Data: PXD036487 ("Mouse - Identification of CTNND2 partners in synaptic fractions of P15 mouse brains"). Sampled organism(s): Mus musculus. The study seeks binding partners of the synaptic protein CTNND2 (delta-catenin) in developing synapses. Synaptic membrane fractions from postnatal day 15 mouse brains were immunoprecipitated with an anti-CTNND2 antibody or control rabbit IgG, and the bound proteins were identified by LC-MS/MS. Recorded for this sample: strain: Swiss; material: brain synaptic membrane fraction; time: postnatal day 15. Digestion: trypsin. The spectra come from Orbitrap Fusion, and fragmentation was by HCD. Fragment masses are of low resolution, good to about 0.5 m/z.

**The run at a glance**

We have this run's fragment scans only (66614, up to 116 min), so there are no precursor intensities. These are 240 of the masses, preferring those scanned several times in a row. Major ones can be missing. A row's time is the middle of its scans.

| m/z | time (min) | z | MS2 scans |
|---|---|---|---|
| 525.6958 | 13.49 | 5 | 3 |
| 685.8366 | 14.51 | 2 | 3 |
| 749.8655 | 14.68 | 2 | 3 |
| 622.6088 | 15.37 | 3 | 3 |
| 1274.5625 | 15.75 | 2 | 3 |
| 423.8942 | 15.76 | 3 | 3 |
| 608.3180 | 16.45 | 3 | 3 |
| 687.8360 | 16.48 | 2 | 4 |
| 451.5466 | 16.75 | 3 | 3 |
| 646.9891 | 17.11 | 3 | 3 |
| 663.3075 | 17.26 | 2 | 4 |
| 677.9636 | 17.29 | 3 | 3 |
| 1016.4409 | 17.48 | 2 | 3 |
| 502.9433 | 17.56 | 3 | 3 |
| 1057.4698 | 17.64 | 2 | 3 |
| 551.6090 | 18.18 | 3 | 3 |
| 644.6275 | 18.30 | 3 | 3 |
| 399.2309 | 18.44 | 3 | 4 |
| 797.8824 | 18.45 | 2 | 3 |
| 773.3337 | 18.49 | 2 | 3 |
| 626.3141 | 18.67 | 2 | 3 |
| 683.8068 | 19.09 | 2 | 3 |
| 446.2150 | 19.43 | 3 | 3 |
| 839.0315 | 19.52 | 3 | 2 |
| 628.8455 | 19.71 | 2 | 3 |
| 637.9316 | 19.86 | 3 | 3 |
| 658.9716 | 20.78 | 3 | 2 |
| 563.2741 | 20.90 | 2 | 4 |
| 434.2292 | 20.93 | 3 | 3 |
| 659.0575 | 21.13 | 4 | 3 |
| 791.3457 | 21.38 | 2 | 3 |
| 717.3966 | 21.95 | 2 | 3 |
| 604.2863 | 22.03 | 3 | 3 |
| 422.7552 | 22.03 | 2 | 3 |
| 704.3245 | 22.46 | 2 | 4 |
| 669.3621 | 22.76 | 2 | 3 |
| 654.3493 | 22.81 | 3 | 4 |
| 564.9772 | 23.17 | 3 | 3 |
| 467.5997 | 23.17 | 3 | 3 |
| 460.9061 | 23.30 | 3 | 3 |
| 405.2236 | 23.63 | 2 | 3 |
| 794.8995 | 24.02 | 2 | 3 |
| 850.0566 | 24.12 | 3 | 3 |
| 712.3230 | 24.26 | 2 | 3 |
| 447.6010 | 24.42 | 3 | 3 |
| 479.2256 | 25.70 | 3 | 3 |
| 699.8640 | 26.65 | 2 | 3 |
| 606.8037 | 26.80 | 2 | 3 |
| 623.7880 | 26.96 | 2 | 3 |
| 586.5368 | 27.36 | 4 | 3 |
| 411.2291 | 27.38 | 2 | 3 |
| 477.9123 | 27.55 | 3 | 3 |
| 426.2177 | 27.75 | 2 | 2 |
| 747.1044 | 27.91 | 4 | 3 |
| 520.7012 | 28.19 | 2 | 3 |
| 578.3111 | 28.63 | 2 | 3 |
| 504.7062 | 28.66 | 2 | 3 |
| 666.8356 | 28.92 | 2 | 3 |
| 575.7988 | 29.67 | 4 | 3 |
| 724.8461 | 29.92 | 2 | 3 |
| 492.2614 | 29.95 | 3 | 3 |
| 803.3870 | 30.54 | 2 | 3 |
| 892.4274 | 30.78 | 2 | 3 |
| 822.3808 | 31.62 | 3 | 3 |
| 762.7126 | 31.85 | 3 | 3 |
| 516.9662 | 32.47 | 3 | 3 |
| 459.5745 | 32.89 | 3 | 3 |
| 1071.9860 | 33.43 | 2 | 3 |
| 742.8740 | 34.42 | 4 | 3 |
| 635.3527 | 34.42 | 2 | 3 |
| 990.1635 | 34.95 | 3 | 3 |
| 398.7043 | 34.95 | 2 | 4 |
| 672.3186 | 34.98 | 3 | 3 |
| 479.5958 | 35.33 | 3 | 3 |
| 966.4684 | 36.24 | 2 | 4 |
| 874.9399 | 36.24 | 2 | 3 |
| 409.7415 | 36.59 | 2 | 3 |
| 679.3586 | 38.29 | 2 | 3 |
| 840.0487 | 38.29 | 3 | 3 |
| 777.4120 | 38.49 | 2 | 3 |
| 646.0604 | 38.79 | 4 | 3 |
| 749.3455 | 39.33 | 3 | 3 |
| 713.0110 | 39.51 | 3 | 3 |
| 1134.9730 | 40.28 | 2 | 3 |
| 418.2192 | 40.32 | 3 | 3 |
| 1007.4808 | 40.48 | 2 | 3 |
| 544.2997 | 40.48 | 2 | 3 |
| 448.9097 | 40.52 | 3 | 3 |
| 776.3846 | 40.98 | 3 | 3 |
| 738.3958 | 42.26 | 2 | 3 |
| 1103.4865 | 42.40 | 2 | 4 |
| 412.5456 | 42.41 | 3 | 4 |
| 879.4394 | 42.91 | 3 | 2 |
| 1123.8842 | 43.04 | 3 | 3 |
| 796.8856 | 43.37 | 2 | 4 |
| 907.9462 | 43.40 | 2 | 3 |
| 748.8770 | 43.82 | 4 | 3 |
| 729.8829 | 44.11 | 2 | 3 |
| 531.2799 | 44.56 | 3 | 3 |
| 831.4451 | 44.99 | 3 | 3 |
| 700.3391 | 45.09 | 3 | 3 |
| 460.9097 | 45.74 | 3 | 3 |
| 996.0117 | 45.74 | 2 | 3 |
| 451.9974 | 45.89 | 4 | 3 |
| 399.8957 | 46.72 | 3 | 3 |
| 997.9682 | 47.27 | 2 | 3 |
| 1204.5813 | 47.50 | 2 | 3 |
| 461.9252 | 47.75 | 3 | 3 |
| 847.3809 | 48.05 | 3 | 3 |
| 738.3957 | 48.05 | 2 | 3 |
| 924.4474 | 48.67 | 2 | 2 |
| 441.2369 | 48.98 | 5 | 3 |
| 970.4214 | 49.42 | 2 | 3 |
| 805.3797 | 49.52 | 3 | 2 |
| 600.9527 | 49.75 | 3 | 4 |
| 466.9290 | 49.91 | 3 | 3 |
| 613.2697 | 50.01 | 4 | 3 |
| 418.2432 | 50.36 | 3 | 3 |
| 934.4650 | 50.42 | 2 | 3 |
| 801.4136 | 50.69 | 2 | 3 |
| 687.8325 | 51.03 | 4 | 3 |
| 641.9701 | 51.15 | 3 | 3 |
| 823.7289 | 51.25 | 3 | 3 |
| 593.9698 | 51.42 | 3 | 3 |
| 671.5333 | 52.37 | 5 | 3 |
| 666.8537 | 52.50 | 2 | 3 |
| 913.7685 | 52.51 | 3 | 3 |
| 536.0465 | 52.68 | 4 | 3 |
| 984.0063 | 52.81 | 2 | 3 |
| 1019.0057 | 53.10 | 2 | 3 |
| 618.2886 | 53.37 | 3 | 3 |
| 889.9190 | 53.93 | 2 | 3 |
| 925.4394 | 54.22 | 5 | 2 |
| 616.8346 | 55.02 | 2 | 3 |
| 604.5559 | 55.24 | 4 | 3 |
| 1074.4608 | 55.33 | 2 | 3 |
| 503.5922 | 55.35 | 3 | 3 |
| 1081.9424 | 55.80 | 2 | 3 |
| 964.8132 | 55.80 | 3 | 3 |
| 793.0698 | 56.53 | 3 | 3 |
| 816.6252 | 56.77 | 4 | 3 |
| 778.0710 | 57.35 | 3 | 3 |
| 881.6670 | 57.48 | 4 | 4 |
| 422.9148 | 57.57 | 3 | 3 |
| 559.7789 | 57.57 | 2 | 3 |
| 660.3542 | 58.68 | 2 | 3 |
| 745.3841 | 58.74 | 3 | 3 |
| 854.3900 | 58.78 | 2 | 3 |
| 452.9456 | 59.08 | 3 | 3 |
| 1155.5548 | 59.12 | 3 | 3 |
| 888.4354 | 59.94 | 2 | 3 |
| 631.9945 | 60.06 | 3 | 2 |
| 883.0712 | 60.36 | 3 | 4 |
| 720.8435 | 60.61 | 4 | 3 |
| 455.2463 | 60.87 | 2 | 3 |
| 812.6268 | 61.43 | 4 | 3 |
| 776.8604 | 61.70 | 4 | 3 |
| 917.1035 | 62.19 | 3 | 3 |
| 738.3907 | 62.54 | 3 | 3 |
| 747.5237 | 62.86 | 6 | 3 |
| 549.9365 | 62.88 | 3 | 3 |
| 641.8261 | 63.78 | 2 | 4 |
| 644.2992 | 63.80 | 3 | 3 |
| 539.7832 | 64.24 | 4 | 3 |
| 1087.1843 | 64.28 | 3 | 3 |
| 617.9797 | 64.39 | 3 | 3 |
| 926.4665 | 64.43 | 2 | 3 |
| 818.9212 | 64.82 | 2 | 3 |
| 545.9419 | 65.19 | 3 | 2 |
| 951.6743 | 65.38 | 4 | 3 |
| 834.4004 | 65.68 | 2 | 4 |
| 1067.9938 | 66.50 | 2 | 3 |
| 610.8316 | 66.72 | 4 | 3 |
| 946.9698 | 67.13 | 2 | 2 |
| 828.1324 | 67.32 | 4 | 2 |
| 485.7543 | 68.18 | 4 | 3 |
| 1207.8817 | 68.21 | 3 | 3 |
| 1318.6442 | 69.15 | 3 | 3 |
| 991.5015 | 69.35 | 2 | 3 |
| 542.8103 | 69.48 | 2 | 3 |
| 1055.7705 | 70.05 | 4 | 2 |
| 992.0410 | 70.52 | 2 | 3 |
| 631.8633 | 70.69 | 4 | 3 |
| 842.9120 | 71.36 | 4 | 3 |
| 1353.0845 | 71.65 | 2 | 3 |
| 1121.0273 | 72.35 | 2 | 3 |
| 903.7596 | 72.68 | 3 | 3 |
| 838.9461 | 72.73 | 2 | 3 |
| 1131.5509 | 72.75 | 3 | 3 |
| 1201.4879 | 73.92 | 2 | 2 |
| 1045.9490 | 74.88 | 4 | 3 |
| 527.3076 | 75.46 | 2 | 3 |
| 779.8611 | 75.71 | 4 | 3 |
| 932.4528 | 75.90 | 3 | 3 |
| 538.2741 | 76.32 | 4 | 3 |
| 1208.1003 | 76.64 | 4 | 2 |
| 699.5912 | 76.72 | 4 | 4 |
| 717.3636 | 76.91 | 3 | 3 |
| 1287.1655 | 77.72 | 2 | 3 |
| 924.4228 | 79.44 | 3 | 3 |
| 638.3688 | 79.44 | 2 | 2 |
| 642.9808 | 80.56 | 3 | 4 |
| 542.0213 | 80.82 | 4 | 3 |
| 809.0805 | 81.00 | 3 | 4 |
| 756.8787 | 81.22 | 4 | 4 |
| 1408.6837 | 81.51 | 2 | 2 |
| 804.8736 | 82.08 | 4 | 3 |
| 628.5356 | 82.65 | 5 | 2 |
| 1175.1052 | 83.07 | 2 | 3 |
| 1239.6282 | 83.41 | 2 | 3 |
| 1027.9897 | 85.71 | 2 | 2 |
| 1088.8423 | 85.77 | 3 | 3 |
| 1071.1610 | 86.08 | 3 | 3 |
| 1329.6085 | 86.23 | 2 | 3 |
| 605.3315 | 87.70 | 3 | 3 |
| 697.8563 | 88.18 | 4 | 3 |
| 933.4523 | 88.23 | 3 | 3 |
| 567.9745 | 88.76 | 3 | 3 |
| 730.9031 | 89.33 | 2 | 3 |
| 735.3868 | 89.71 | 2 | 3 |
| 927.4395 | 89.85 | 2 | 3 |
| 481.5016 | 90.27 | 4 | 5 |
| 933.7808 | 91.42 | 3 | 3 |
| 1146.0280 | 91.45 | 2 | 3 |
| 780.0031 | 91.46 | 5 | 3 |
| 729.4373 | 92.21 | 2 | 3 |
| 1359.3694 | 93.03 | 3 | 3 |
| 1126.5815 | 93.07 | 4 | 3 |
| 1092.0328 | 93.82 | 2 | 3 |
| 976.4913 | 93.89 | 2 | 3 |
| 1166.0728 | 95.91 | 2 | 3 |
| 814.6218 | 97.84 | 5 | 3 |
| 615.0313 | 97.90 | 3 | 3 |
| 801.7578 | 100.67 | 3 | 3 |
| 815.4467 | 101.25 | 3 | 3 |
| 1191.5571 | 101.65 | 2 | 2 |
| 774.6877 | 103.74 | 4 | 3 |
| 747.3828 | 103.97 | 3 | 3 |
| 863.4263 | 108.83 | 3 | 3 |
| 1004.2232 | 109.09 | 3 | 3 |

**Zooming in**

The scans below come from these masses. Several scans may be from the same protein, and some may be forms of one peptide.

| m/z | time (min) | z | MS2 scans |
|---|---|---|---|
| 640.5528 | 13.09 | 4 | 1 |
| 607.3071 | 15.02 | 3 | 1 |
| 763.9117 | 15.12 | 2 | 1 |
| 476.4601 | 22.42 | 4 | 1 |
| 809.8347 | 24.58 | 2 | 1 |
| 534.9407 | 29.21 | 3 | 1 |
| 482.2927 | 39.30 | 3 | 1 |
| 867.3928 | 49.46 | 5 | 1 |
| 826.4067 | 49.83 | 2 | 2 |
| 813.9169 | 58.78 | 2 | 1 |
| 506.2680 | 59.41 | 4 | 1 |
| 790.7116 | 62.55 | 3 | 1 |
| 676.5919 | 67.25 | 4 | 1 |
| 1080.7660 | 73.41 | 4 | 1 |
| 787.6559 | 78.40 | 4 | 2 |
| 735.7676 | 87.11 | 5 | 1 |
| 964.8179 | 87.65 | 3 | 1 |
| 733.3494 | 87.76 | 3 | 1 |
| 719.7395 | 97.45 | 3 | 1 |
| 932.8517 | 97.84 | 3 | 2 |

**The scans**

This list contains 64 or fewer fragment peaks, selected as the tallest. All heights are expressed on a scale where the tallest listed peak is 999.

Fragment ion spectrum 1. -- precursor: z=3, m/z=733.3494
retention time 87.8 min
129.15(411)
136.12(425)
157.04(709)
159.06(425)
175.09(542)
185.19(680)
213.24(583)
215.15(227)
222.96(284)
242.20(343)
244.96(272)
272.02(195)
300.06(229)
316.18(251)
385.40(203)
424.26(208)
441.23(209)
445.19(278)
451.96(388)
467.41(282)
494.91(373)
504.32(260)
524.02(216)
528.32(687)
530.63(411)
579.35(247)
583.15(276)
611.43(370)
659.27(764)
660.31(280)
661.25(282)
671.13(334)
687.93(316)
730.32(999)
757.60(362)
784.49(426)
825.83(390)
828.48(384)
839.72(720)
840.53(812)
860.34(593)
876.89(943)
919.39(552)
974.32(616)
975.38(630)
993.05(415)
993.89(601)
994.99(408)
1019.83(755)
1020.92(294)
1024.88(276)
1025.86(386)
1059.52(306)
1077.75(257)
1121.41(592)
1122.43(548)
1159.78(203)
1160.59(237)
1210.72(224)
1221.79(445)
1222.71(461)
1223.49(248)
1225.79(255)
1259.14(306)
Match: VLTAVHGIQSAFDEAMSYCR
P(correct): 99%
Fragment assignments:
136.12 → Imm-Y
175.09 → y1
185.19 → a2
213.24 → b2
441.23 → y3
528.32 → y4
659.27 → y5
660.31 → y5 M+1
661.25 → b13-H2O 2+
730.32 → y6
919.39 → b9
974.32 → y8
993.89 → y18 2+
1121.41 → y9

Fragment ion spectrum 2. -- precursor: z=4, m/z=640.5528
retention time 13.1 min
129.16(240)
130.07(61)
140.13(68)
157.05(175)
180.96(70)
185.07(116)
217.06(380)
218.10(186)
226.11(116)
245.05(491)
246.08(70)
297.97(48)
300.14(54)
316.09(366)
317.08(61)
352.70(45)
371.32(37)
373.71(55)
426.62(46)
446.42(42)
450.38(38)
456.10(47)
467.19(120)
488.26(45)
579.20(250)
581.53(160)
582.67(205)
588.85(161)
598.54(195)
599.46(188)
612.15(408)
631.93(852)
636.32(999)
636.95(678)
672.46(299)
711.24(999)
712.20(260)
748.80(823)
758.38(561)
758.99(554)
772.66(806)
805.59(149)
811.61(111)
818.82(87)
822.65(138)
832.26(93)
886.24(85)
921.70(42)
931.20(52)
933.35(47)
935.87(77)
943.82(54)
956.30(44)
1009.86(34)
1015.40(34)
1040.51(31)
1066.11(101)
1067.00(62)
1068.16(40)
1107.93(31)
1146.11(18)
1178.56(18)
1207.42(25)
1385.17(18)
Match: DEALDEENKPGGQQDKTSEQKGR
P(correct): 99%
Fragment assignments:
157.05 → y1-H2O
217.06 → a2
245.05 → b2
297.97 → b3-H2O
316.09 → b3
352.70 → y6 2+
467.19 → y8 2+
488.26 → y4
588.85 → y10 2+
636.32 → precursor-H2O 4+
672.46 → y12-H2O 2+
711.24 → y19 3+
748.80 → y20 3+
758.38 → y14 2+
772.66 → y21 3+
805.59 → y7 or b15-NH3 2+
822.65 → y15 2+
933.35 → y8
943.82 → y17 2+
1066.11 → y19 2+

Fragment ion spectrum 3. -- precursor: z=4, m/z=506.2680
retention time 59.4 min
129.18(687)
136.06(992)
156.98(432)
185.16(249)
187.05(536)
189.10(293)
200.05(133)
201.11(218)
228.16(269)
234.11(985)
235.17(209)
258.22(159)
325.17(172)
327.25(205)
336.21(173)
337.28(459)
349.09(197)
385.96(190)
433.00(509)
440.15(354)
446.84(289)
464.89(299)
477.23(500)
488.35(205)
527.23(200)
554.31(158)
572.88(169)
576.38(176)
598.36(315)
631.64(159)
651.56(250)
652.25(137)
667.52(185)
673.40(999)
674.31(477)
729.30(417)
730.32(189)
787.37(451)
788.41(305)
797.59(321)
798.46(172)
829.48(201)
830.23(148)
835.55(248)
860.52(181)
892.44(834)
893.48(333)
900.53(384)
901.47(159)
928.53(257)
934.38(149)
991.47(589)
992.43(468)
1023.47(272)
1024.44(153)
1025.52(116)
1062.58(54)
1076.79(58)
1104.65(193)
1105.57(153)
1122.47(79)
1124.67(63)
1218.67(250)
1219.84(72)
Match: MGVGRLDMYVLNPVKDSK
P(correct): 99%
Fragment assignments:
129.18 → y1-H2O
136.06 → Imm-Y
189.10 → b2
234.11 → y2
337.28 → y6 2+
349.09 → y3
477.23 → y4
576.38 → y5
673.40 → y6
674.31 → y6 M+1
729.30 → b7
730.32 → b7 M+1
787.37 → y7
860.52 → b8
900.53 → y8
901.47 → y8 M+1
1023.47 → b9
1024.44 → b9 M+1
1122.47 → b10

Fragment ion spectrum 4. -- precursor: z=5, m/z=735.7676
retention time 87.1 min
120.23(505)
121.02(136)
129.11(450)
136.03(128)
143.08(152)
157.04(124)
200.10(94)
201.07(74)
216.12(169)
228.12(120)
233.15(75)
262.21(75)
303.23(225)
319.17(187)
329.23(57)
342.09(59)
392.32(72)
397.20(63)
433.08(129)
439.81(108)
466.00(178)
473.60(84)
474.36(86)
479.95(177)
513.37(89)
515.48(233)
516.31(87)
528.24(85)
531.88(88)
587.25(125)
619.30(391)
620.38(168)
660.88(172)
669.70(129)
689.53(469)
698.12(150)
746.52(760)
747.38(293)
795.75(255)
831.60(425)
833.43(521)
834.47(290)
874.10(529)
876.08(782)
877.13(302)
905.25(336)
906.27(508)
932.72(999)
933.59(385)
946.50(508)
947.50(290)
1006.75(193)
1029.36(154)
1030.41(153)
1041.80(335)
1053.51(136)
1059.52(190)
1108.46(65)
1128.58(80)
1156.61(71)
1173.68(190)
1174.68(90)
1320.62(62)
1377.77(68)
Match: LSKPCCYIFPGGRGDSALFAVN[Deamidated]GFNILVDGGSDRK
P(correct): 35%
Fragment assignments:
120.23 → Imm-F
129.11 → y1-H2O
136.03 → Imm-Y
303.23 → y2
329.23 → b3
528.24 → b9 2+
587.25 → y11 2+
619.30 → y6
620.38 → y6 M+1
660.88 → y12 2+
689.53 → y13 2+
833.43 → y8
834.47 → y8 M+1
874.10 → y26 3+
905.25 → y17 2+
946.50 → y9
947.50 → y9 M+1
1059.52 → y10
1156.61 → y11-NH3
1173.68 → y11
1174.68 → y11 M+1
1320.62 → y12
1377.77 → y13

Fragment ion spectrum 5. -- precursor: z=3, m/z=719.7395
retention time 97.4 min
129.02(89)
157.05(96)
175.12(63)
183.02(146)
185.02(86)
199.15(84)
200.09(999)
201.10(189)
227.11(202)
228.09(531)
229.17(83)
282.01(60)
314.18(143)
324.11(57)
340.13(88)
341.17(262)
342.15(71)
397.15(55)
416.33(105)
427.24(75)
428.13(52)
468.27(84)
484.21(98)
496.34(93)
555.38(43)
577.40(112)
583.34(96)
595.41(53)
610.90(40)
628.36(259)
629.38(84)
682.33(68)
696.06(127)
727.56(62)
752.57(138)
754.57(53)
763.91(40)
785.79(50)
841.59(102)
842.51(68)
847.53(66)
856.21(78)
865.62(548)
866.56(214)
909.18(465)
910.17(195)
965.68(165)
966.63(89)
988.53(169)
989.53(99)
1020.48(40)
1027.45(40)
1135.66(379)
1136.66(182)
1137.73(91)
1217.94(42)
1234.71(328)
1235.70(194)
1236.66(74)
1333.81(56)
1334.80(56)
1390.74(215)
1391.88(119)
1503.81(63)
Match: NLISPELGVVFFNVPDKLR
P(correct): 99%
Fragment assignments:
157.05 → y1-H2O
175.12 → y1
200.09 → a2
228.09 → b2
324.11 → b3-NH3
341.17 → b3
416.33 → y3
577.40 → y15 3+
628.36 → y5
629.38 → y5 M+1
696.06 → y12 2+
727.56 → y6
752.57 → y13 2+
841.59 → y7
842.51 → y7 M+1
865.62 → y15 2+
909.18 → y16 2+
965.68 → y17 2+
988.53 → y8
989.53 → y8 M+1
1135.66 → y9
1136.66 → y9 M+1
1234.71 → y10
1235.70 → y10 M+1
1333.81 → y11
1334.80 → y11 M+1
1390.74 → y12
1391.88 → y12 M+1
1503.81 → y13

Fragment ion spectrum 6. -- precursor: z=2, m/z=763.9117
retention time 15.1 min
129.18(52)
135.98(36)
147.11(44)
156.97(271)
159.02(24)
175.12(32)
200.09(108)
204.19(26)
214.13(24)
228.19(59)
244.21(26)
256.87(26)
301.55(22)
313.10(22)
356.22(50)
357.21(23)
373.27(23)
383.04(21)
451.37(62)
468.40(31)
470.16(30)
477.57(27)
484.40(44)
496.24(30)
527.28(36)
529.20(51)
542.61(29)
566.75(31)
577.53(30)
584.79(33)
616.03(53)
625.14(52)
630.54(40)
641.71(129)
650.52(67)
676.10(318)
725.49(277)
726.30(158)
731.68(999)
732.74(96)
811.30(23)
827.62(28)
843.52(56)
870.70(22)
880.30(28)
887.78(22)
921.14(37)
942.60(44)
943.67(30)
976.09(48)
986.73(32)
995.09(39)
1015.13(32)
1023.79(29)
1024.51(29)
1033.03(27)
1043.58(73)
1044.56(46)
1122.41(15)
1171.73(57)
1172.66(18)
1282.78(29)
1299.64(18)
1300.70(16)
Match: NIQQTVSTKGPPEK
P(correct): 99%
Fragment assignments:
129.18 → y1-H2O
147.11 → y1
200.09 → a2
228.19 → b2
373.27 → y3
470.16 → y4
484.40 → b4
527.28 → y5
641.71 → y12-H2O 2+
650.52 → y12 2+
843.52 → y8
942.60 → y9
943.67 → y9 M+1
1043.58 → y10
1044.56 → y10 M+1
1171.73 → y11
1172.66 → y11 M+1
1282.78 → y12-NH3

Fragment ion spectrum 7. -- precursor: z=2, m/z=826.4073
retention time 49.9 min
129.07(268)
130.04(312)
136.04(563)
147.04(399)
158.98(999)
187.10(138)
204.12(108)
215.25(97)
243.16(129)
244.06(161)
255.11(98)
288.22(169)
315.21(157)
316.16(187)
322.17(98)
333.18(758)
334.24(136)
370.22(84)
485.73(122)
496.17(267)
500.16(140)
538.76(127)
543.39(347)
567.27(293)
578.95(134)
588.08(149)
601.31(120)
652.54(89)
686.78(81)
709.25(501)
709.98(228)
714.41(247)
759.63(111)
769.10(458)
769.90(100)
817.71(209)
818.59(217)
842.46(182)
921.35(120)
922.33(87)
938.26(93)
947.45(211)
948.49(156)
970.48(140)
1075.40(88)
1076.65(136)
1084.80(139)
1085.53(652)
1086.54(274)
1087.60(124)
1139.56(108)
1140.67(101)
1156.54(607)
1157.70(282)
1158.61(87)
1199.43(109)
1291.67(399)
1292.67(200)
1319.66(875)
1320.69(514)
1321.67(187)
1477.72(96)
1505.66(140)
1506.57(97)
Match: DRDITLQQDAYWK
P(correct): 99%
Fragment assignments:
129.07 → y1-H2O
130.04 → y1-NH3
136.04 → Imm-Y
147.04 → y1
158.98 → Imm-W
244.06 → a2
255.11 → b2-NH3
315.21 → y2-H2O
316.16 → y2-NH3
333.18 → y2
370.22 → b3-NH3
485.73 → b8 2+
496.17 → y3
500.16 → b4
543.39 → b9 2+
567.27 → y4
578.95 → b10 2+
601.31 → b5
714.41 → b6
769.10 → y12 2+
817.71 → precursor-H2O 2+
842.46 → b7
921.35 → y7-NH3
922.33 → y7-NH3 M+1
970.48 → b8
1085.53 → b9
1086.54 → b9 M+1
1139.56 → b10-NH3
1156.54 → b10
1157.70 → b10 M+1
1319.66 → b11
1320.69 → b11 M+1
1477.72 → a12
1505.66 → b12
1506.57 → b12 M+1

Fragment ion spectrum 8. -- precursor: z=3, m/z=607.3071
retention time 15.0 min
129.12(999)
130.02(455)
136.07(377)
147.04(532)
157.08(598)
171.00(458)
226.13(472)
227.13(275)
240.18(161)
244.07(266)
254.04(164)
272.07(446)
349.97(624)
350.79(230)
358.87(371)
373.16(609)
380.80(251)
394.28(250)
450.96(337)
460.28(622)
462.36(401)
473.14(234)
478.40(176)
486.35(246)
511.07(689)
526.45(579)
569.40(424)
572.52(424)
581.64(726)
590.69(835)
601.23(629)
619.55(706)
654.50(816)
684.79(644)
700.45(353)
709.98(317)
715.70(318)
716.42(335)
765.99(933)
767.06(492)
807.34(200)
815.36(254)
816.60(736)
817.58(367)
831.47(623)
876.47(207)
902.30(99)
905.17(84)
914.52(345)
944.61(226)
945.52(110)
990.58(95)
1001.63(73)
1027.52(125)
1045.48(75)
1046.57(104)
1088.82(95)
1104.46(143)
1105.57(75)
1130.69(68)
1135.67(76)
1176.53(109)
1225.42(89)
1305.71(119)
Match: STTPKEMTLDQKSPEK
P(correct): 99%
Fragment assignments:
129.12 → y1-H2O
147.04 → y1
358.87 → y6 2+
373.16 → y3
460.28 → y4
486.35 → b9-H2O 2+
511.07 → y13 3+
716.42 → y6
765.99 → y13 2+
807.34 → y14-H2O 2+
816.60 → y14 2+
831.47 → y7
876.47 → b8
944.61 → y8
945.52 → y8 M+1
1027.52 → y9-H2O
1045.48 → y9
1104.46 → b10
1105.57 → b10 M+1
1176.53 → y10
1305.71 → y11

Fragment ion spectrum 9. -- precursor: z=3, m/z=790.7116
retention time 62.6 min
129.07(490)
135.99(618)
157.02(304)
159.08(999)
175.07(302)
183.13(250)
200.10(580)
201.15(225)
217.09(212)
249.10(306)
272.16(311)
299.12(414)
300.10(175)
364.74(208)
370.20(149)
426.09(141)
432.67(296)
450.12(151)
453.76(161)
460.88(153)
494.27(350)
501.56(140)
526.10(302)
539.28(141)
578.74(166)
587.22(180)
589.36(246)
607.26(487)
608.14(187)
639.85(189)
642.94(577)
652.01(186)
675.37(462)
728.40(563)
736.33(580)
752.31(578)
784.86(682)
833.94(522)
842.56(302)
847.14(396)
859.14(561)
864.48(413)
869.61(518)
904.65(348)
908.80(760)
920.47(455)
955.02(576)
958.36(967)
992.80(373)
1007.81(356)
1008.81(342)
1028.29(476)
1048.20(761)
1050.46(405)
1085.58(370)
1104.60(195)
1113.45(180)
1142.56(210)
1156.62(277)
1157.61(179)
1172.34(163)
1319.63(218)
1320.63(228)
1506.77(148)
Match: DRDITLQQDAYWKELSCER isolated at M+1
P(correct): 99%
Fragment assignments:
135.99 → Imm-Y
157.02 → y1-H2O
159.08 → Imm-W
175.07 → y1
272.16 → b2
370.20 → b3-NH3
432.67 → y7 2+
494.27 → y4
578.74 → b10 2+
589.36 → y5-H2O
607.26 → y5
608.14 → y5 M+1
642.94 → y10 2+
736.33 → y6
752.31 → y18 3+
842.56 → b7
864.48 → y7
1050.46 → y8
1085.58 → b9
1156.62 → b10
1157.61 → b10 M+1
1319.63 → b11

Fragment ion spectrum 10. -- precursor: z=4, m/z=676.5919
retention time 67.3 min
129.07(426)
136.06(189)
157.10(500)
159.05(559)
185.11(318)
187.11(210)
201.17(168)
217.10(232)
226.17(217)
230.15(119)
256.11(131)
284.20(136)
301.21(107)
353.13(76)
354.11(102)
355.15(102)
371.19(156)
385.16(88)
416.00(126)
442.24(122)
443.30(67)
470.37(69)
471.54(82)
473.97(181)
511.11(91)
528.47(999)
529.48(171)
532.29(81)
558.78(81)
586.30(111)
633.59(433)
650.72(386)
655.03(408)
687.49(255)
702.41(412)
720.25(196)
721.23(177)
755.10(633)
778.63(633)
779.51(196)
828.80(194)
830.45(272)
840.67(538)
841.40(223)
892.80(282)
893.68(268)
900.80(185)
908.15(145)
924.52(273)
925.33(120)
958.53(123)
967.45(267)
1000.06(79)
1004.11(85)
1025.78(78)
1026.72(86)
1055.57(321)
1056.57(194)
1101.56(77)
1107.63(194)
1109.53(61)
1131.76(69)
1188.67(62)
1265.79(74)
Match: SPWASDFKDFQEPLPQKGLEVER
P(correct): 99%
Fragment assignments:
157.10 → a2 or y1-H2O
159.05 → Imm-W
185.11 → b2
353.13 → b3-H2O
371.19 → b3
385.16 → y3-H2O
416.00 → y7 2+
442.24 → b4
528.47 → y9 2+
532.29 → y4
633.59 → y11 2+
655.03 → b11 2+
687.49 → y17 3+ or b18 3+
702.41 → y6
755.10 → y19 3+
778.63 → y20 3+
830.45 → y7
840.67 → y21 3+
892.80 → y15 2+
958.53 → y8
1055.57 → y9
1056.57 → y9 M+1
1131.76 → y19 2+
1265.79 → y11

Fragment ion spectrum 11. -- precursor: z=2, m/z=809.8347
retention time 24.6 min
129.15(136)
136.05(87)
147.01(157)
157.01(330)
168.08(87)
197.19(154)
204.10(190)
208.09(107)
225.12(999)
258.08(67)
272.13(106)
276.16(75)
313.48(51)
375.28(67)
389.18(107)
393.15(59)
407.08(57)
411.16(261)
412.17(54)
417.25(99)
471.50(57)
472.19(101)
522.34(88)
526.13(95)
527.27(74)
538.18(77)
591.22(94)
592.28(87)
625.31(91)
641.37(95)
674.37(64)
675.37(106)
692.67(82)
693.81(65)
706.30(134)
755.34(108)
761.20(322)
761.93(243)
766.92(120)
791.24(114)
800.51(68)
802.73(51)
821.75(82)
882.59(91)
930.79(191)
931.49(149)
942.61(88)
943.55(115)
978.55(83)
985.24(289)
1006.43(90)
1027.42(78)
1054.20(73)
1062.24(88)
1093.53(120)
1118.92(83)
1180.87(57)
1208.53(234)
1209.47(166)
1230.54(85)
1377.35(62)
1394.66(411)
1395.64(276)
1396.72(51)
Match: SHWDDGTNDSDLEK
P(correct): 99%
Fragment assignments:
129.15 → y1-H2O
147.01 → y1
197.19 → a2
208.09 → b2-NH3
225.12 → b2
258.08 → y2-H2O
276.16 → y2
389.18 → y3
393.15 → b3-H2O
411.16 → b3
412.17 → b3 M+1
526.13 → b4
538.18 → y10-H2O 2+
591.22 → y5
641.37 → b5
706.30 → y6
978.55 → y9
1093.53 → y10
1208.53 → y11
1209.47 → y11 M+1
1230.54 → b11
1394.66 → y12
1395.64 → y12 M+1

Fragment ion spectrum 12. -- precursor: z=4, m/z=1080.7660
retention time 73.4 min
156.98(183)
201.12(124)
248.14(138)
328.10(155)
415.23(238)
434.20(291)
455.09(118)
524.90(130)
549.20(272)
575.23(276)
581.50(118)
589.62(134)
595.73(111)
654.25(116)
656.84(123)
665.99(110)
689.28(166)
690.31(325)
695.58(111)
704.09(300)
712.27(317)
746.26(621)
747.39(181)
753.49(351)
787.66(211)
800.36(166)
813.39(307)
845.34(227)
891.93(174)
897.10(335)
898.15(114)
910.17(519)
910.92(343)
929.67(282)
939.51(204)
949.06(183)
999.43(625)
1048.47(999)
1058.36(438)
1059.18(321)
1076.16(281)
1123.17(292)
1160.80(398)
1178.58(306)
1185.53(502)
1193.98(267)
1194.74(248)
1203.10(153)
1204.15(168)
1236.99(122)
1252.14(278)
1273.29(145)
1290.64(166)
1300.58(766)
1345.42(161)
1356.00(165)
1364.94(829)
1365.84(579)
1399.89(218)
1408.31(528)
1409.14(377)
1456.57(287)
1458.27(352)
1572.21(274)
Match: EQQLHKDLWPMVSPEDTQSLSFSEESPSKETSLDISSK
P(correct): 90%
Fragment assignments:
434.20 → y4
549.20 → y5
704.09 → b11 2+
753.49 → b12 2+
845.34 → b14 2+
910.17 → b15 2+ or y25 3+
1048.47 → y29 3+
1178.58 → b9
1193.98 → y22 2+
1364.94 → y25 2+
1408.31 → y26 2+
1572.21 → y29 2+

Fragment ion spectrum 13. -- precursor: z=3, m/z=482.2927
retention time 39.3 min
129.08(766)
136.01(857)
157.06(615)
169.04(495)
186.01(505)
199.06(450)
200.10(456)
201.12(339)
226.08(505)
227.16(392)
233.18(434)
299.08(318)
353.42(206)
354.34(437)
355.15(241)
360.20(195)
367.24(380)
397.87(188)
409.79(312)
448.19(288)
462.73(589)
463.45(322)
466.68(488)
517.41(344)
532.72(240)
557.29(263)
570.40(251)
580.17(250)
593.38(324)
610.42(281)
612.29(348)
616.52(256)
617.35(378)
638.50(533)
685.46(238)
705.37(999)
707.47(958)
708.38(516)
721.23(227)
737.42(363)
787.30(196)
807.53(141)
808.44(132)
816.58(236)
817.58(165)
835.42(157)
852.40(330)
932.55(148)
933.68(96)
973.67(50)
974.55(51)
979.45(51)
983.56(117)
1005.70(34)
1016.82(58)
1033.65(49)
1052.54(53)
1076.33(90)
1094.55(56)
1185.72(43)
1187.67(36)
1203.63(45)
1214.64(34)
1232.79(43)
Match: ANLITPQPPIRPK
P(correct): 99%
Fragment assignments:
129.08 → y1-H2O
186.01 → b2
226.08 → y2-H2O
299.08 → b3
354.34 → y6 2+
466.68 → b9 2+ or y8 2+
517.41 → y9 2+
610.42 → y5 or b6
707.47 → y6
708.38 → y6 M+1
835.42 → b8 or y7
932.55 → y8 or b9
1033.65 → y9

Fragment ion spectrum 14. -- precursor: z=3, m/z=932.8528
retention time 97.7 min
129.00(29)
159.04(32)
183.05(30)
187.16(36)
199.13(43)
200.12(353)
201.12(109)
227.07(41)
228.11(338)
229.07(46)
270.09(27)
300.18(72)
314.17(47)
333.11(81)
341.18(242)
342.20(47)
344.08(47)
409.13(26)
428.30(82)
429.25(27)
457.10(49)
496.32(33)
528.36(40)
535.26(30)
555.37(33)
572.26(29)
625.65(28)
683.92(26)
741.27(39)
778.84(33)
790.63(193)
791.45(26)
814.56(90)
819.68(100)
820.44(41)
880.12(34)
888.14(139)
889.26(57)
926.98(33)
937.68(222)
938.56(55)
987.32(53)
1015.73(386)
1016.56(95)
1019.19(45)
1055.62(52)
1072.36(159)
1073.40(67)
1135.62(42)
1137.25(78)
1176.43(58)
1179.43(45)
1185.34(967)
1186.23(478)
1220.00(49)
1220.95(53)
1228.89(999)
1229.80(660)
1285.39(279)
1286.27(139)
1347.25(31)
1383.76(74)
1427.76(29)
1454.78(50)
Relative to scan 5, the neutral mass is about 639.34 Da heavier. Recurring here: that scan's b2 and b3. Shifted by that mass, divided by the ion's charge: that scan's y3 to 1055.62 (y9 here), y12 2+ to 1015.73 (y18 2+ here), y13 2+ to 1072.36 (y19 2+ here), y15 2+ to 1185.34 (y21 2+ here), y15 3+ to 790.63 (y21 3+ here).
Match: NLISPELGVVFFNVPDKLRLPDASR
P(correct): 99%
Fragment assignments:
200.12 → a2
228.11 → b2
333.11 → y3
341.18 → b3
428.30 → b4
429.25 → b4 M+1
683.92 → y12 2+
790.63 → y21 3+
814.56 → y7 or y14 2+
819.68 → y22 3+
888.14 → y15 2+
937.68 → y16 2+
987.32 → y17 2+
1015.73 → y18 2+
1055.62 → y9
1072.36 → y19 2+
1185.34 → y21 2+
1228.89 → y22 2+
1285.39 → y23 2+

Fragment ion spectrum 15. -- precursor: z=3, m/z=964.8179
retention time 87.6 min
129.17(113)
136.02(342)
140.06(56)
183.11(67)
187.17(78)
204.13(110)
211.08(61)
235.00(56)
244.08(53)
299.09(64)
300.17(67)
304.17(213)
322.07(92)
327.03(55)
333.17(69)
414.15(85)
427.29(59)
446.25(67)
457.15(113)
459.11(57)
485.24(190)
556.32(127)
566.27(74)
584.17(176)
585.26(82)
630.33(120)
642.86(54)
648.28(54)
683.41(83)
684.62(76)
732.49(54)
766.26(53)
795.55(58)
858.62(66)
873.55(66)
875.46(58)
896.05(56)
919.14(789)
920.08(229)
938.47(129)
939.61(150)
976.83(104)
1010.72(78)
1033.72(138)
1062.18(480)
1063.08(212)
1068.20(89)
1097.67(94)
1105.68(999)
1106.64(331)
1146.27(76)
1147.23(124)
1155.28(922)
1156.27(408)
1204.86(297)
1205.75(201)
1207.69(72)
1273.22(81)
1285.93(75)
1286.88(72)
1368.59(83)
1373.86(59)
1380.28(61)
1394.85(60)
Match: ASYYVVSGNDPANGEPSRAVLDALLEGK
P(correct): 99%
Fragment assignments:
129.17 → y1-H2O
136.02 → Imm-Y
187.17 → y2-NH3
204.13 → y2
304.17 → b3-H2O
322.07 → b3
333.17 → y3
414.15 → b8 2+
446.25 → y4
457.15 → a4
485.24 → b4
556.32 → a5
566.27 → b5-H2O
584.17 → b5
585.26 → b5 M+1
630.33 → y6
683.41 → b6
858.62 → y8
919.14 → y18 2+
939.61 → y9-H2O
976.83 → y19 2+
1010.72 → y10-H2O
1033.72 → y20 2+
1062.18 → y21 2+
1105.68 → y22 2+
1155.28 → y23 2+
1204.86 → y24 2+
1368.59 → y13
1373.86 → b27 2+

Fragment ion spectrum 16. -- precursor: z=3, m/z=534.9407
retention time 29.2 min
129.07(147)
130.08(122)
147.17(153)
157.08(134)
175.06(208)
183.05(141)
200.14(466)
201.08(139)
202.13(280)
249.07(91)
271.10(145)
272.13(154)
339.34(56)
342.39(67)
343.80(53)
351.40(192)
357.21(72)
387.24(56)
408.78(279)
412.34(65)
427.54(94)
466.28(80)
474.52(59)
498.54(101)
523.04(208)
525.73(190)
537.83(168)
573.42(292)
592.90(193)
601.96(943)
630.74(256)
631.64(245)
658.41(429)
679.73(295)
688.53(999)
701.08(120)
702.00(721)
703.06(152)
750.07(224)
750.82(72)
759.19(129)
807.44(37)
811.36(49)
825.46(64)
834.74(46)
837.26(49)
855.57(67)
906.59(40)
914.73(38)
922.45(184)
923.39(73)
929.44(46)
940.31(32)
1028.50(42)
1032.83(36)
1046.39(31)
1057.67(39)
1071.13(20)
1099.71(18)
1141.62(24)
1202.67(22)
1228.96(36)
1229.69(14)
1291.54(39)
Match: AEAQSGTGQLQEQKK
P(correct): 95%
Fragment assignments:
129.07 → y1-H2O
147.17 → y1
183.05 → b2-H2O
202.13 → y3 2+
272.13 → b3
387.24 → y6 2+
601.96 → y11 2+
702.00 → y13 2+

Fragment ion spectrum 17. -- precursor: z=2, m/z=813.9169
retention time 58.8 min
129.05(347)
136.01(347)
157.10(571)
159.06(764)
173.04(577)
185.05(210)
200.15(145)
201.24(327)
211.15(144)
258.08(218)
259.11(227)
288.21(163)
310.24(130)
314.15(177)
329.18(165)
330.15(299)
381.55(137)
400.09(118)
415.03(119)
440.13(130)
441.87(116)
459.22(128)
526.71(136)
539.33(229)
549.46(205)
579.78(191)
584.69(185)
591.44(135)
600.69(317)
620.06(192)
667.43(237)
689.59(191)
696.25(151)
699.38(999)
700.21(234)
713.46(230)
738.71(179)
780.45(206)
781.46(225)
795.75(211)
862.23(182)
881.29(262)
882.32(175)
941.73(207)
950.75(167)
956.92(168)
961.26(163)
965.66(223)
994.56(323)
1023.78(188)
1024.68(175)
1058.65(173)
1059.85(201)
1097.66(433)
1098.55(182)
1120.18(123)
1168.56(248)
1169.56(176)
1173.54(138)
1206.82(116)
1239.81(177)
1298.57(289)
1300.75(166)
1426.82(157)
Match: SIEEACLTLQHLNR
P(correct): 99%
Fragment assignments:
157.10 → y1-H2O
173.04 → a2
201.24 → b2
330.15 → b3
459.22 → b4
539.33 → y4
549.46 → y9 2+
667.43 → y5
780.45 → y6
881.29 → y7
882.32 → y7 M+1
994.56 → y8
1097.66 → y9
1098.55 → y9 M+1
1168.56 → y10
1169.56 → y10 M+1
1426.82 → y12

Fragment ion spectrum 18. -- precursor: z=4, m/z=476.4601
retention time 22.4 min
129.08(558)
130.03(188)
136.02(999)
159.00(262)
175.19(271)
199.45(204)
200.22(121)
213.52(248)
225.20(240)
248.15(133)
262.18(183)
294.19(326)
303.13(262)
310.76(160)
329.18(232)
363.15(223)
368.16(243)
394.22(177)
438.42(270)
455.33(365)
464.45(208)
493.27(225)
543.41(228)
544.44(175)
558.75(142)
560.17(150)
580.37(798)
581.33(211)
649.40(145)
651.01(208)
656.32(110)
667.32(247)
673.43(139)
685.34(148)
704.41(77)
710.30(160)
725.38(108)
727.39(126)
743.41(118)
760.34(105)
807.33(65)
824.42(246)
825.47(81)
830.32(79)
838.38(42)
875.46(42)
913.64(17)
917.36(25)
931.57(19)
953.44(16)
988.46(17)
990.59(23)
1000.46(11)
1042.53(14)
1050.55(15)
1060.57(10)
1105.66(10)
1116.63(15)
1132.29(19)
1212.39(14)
Against scan 11, the neutral mass is about 284.16 Da heavier. Recurring here: scan 11's b2. Shifted by that mass: scan 11's y2 to 560.17 (y5 here), y3 to 673.43 (y6 here), y5 to 875.46 (y8 here), y6 to 990.59 (y9 here).
Match: SHWDDGTNDSDLEKGAR
P(correct): 99%
Fragment assignments:
159.00 → Imm-W
175.19 → y1
225.20 → b2
303.13 → y3
438.42 → y8 2+
543.41 → y5-NH3
560.17 → y5
673.43 → y6
875.46 → y8
990.59 → y9

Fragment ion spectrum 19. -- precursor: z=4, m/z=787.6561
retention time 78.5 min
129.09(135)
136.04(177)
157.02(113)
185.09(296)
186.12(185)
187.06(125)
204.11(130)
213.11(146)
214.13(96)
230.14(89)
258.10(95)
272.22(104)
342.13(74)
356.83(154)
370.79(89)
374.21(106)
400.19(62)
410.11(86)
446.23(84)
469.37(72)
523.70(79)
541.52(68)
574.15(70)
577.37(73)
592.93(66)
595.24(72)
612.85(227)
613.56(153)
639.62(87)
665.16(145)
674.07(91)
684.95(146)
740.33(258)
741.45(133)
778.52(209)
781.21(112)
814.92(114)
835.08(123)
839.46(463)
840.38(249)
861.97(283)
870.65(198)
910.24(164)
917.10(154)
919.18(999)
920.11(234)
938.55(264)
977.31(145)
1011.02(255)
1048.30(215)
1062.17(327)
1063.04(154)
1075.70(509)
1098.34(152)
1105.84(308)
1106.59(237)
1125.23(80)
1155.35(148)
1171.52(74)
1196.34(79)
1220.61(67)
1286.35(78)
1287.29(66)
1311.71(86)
Relative to scan 15, this peptide measures about 255.16 Da heavier. Recurring here: scan 15's y2, y4, y18 2+, y21 2+, y22 2+ and y23 2+. Shifted by that mass: that scan's b3 to 577.37 (b5 here), b5 to 839.46 (b7 here), b6 to 938.55 (b8 here).
Match: VRASYYVVSGNDPANGEPSRAVLDALLEGK
P(correct): 99%
Fragment assignments:
129.09 → y1-H2O or b2 2+
136.04 → Imm-Y
204.11 → y2
370.79 → b6 2+
446.23 → y4
577.37 → b5
592.93 → y11 2+
684.95 → y13 2+
740.33 → b6 or b14 2+
835.08 → y16 2+
839.46 → b7
840.38 → b7 M+1
870.65 → y17 2+
919.18 → y18 2+
938.55 → b8
1062.17 → y21 2+
1105.84 → y22 2+
1155.35 → y23 2+
1311.71 → b12

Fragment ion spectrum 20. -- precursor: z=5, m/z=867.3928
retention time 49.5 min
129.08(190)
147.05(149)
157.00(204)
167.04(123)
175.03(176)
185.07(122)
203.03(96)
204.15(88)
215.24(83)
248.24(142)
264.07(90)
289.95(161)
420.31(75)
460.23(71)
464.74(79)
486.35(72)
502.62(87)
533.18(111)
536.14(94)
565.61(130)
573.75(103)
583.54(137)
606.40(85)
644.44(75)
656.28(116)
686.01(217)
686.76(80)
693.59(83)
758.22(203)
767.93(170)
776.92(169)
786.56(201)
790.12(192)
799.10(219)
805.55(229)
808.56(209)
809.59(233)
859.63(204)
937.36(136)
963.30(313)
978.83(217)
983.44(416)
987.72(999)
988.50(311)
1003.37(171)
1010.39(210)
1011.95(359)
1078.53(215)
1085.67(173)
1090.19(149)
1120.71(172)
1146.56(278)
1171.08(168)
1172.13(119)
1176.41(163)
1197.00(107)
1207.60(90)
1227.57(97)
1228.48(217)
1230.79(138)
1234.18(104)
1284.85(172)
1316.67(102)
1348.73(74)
Match: MASPPPSGPPSAAHTPFHQSPVEEKSEPQDFQEDSWGDTK
P(correct): 90%
Fragment assignments:
129.08 → y1-H2O
147.05 → y1
175.03 → a2
185.07 → b2-H2O
203.03 → b2
248.24 → y2
289.95 → b3
420.31 → y4
533.18 → y9 2+
606.40 → y5
776.92 → y13 2+
808.56 → y7
937.36 → y8
1090.19 → b22 2+
1348.73 → y37 3+

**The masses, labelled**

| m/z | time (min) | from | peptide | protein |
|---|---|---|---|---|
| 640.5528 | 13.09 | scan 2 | DEALDEENKPGGQQDKTSEQKGR | Map1a |
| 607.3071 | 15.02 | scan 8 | STTPKEMTLDQKSPEK | Map1a |
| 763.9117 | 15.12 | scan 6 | NIQQTVSTKGPPEK | Med6 |
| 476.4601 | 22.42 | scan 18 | SHWDDGTNDSDLEKGAR | Map1a |
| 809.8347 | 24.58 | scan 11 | SHWDDGTNDSDLEK | Map1a |
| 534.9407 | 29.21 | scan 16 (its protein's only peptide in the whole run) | AEAQSGTGQLQEQKK | Rusc1 (rests on one peptide) |
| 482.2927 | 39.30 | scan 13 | ANLITPQPPIRPK | Inpp5e |
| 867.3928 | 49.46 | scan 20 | MASPPPSGPPSAAHTPFHQSPVEEKSEPQDFQEDSWGDTK | Map1a |
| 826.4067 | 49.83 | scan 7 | DRDITLQQDAYWK | Map1a |
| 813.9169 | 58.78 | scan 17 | SIEEACLTLQHLNR | Map1a |
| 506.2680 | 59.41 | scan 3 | MGVGRLDMYVLNPVKDSK | Map1a |
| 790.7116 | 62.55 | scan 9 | DRDITLQQDAYWKELSCER isolated at M+1 | Map1a |
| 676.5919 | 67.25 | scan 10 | SPWASDFKDFQEPLPQKGLEVER | Map1a |
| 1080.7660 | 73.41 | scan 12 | EQQLHKDLWPMVSPEDTQSLSFSEESPSKETSLDISSK | Map1a |
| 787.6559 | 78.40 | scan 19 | VRASYYVVSGNDPANGEPSRAVLDALLEGK | Map1a |
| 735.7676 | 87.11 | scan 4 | LSKPCCYIFPGGRGDSALFAVN[Deamidated]GFNILVDGGSDRK (only a guess) | Map1a, if the peptide is right |
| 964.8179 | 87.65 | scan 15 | ASYYVVSGNDPANGEPSRAVLDALLEGK | Map1a |
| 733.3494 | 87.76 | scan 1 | VLTAVHGIQSAFDEAMSYCR | Med6 |
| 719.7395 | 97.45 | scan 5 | NLISPELGVVFFNVPDKLR | Map1a |
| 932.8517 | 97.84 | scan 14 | NLISPELGVVFFNVPDKLRLPDASR | Map1a |

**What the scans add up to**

- Scans 1 and 6: 2 peptides of Mediator of RNA polymerase II transcription subunit 6 (Med6, Q921D4). These scans cover residues 119-138 and 228-241 of its 246 residues.
- Scans 2, 3, 5, 7, 8, 9, 10, 11, 12, 14, 15, 17, 18, 19 and 20: 15 peptides of Microtubule-associated protein 1A (Map1a, Q9QYR6). These scans cover residues 126-150, 155-168, 193-210, 989-1028, 1165-1202, 1376-1398, 1568-1583, 1658-1676, 1720-1742, 2073-2089 and 2688-2717 of its 2776 residues. Scan 4 may belong here too.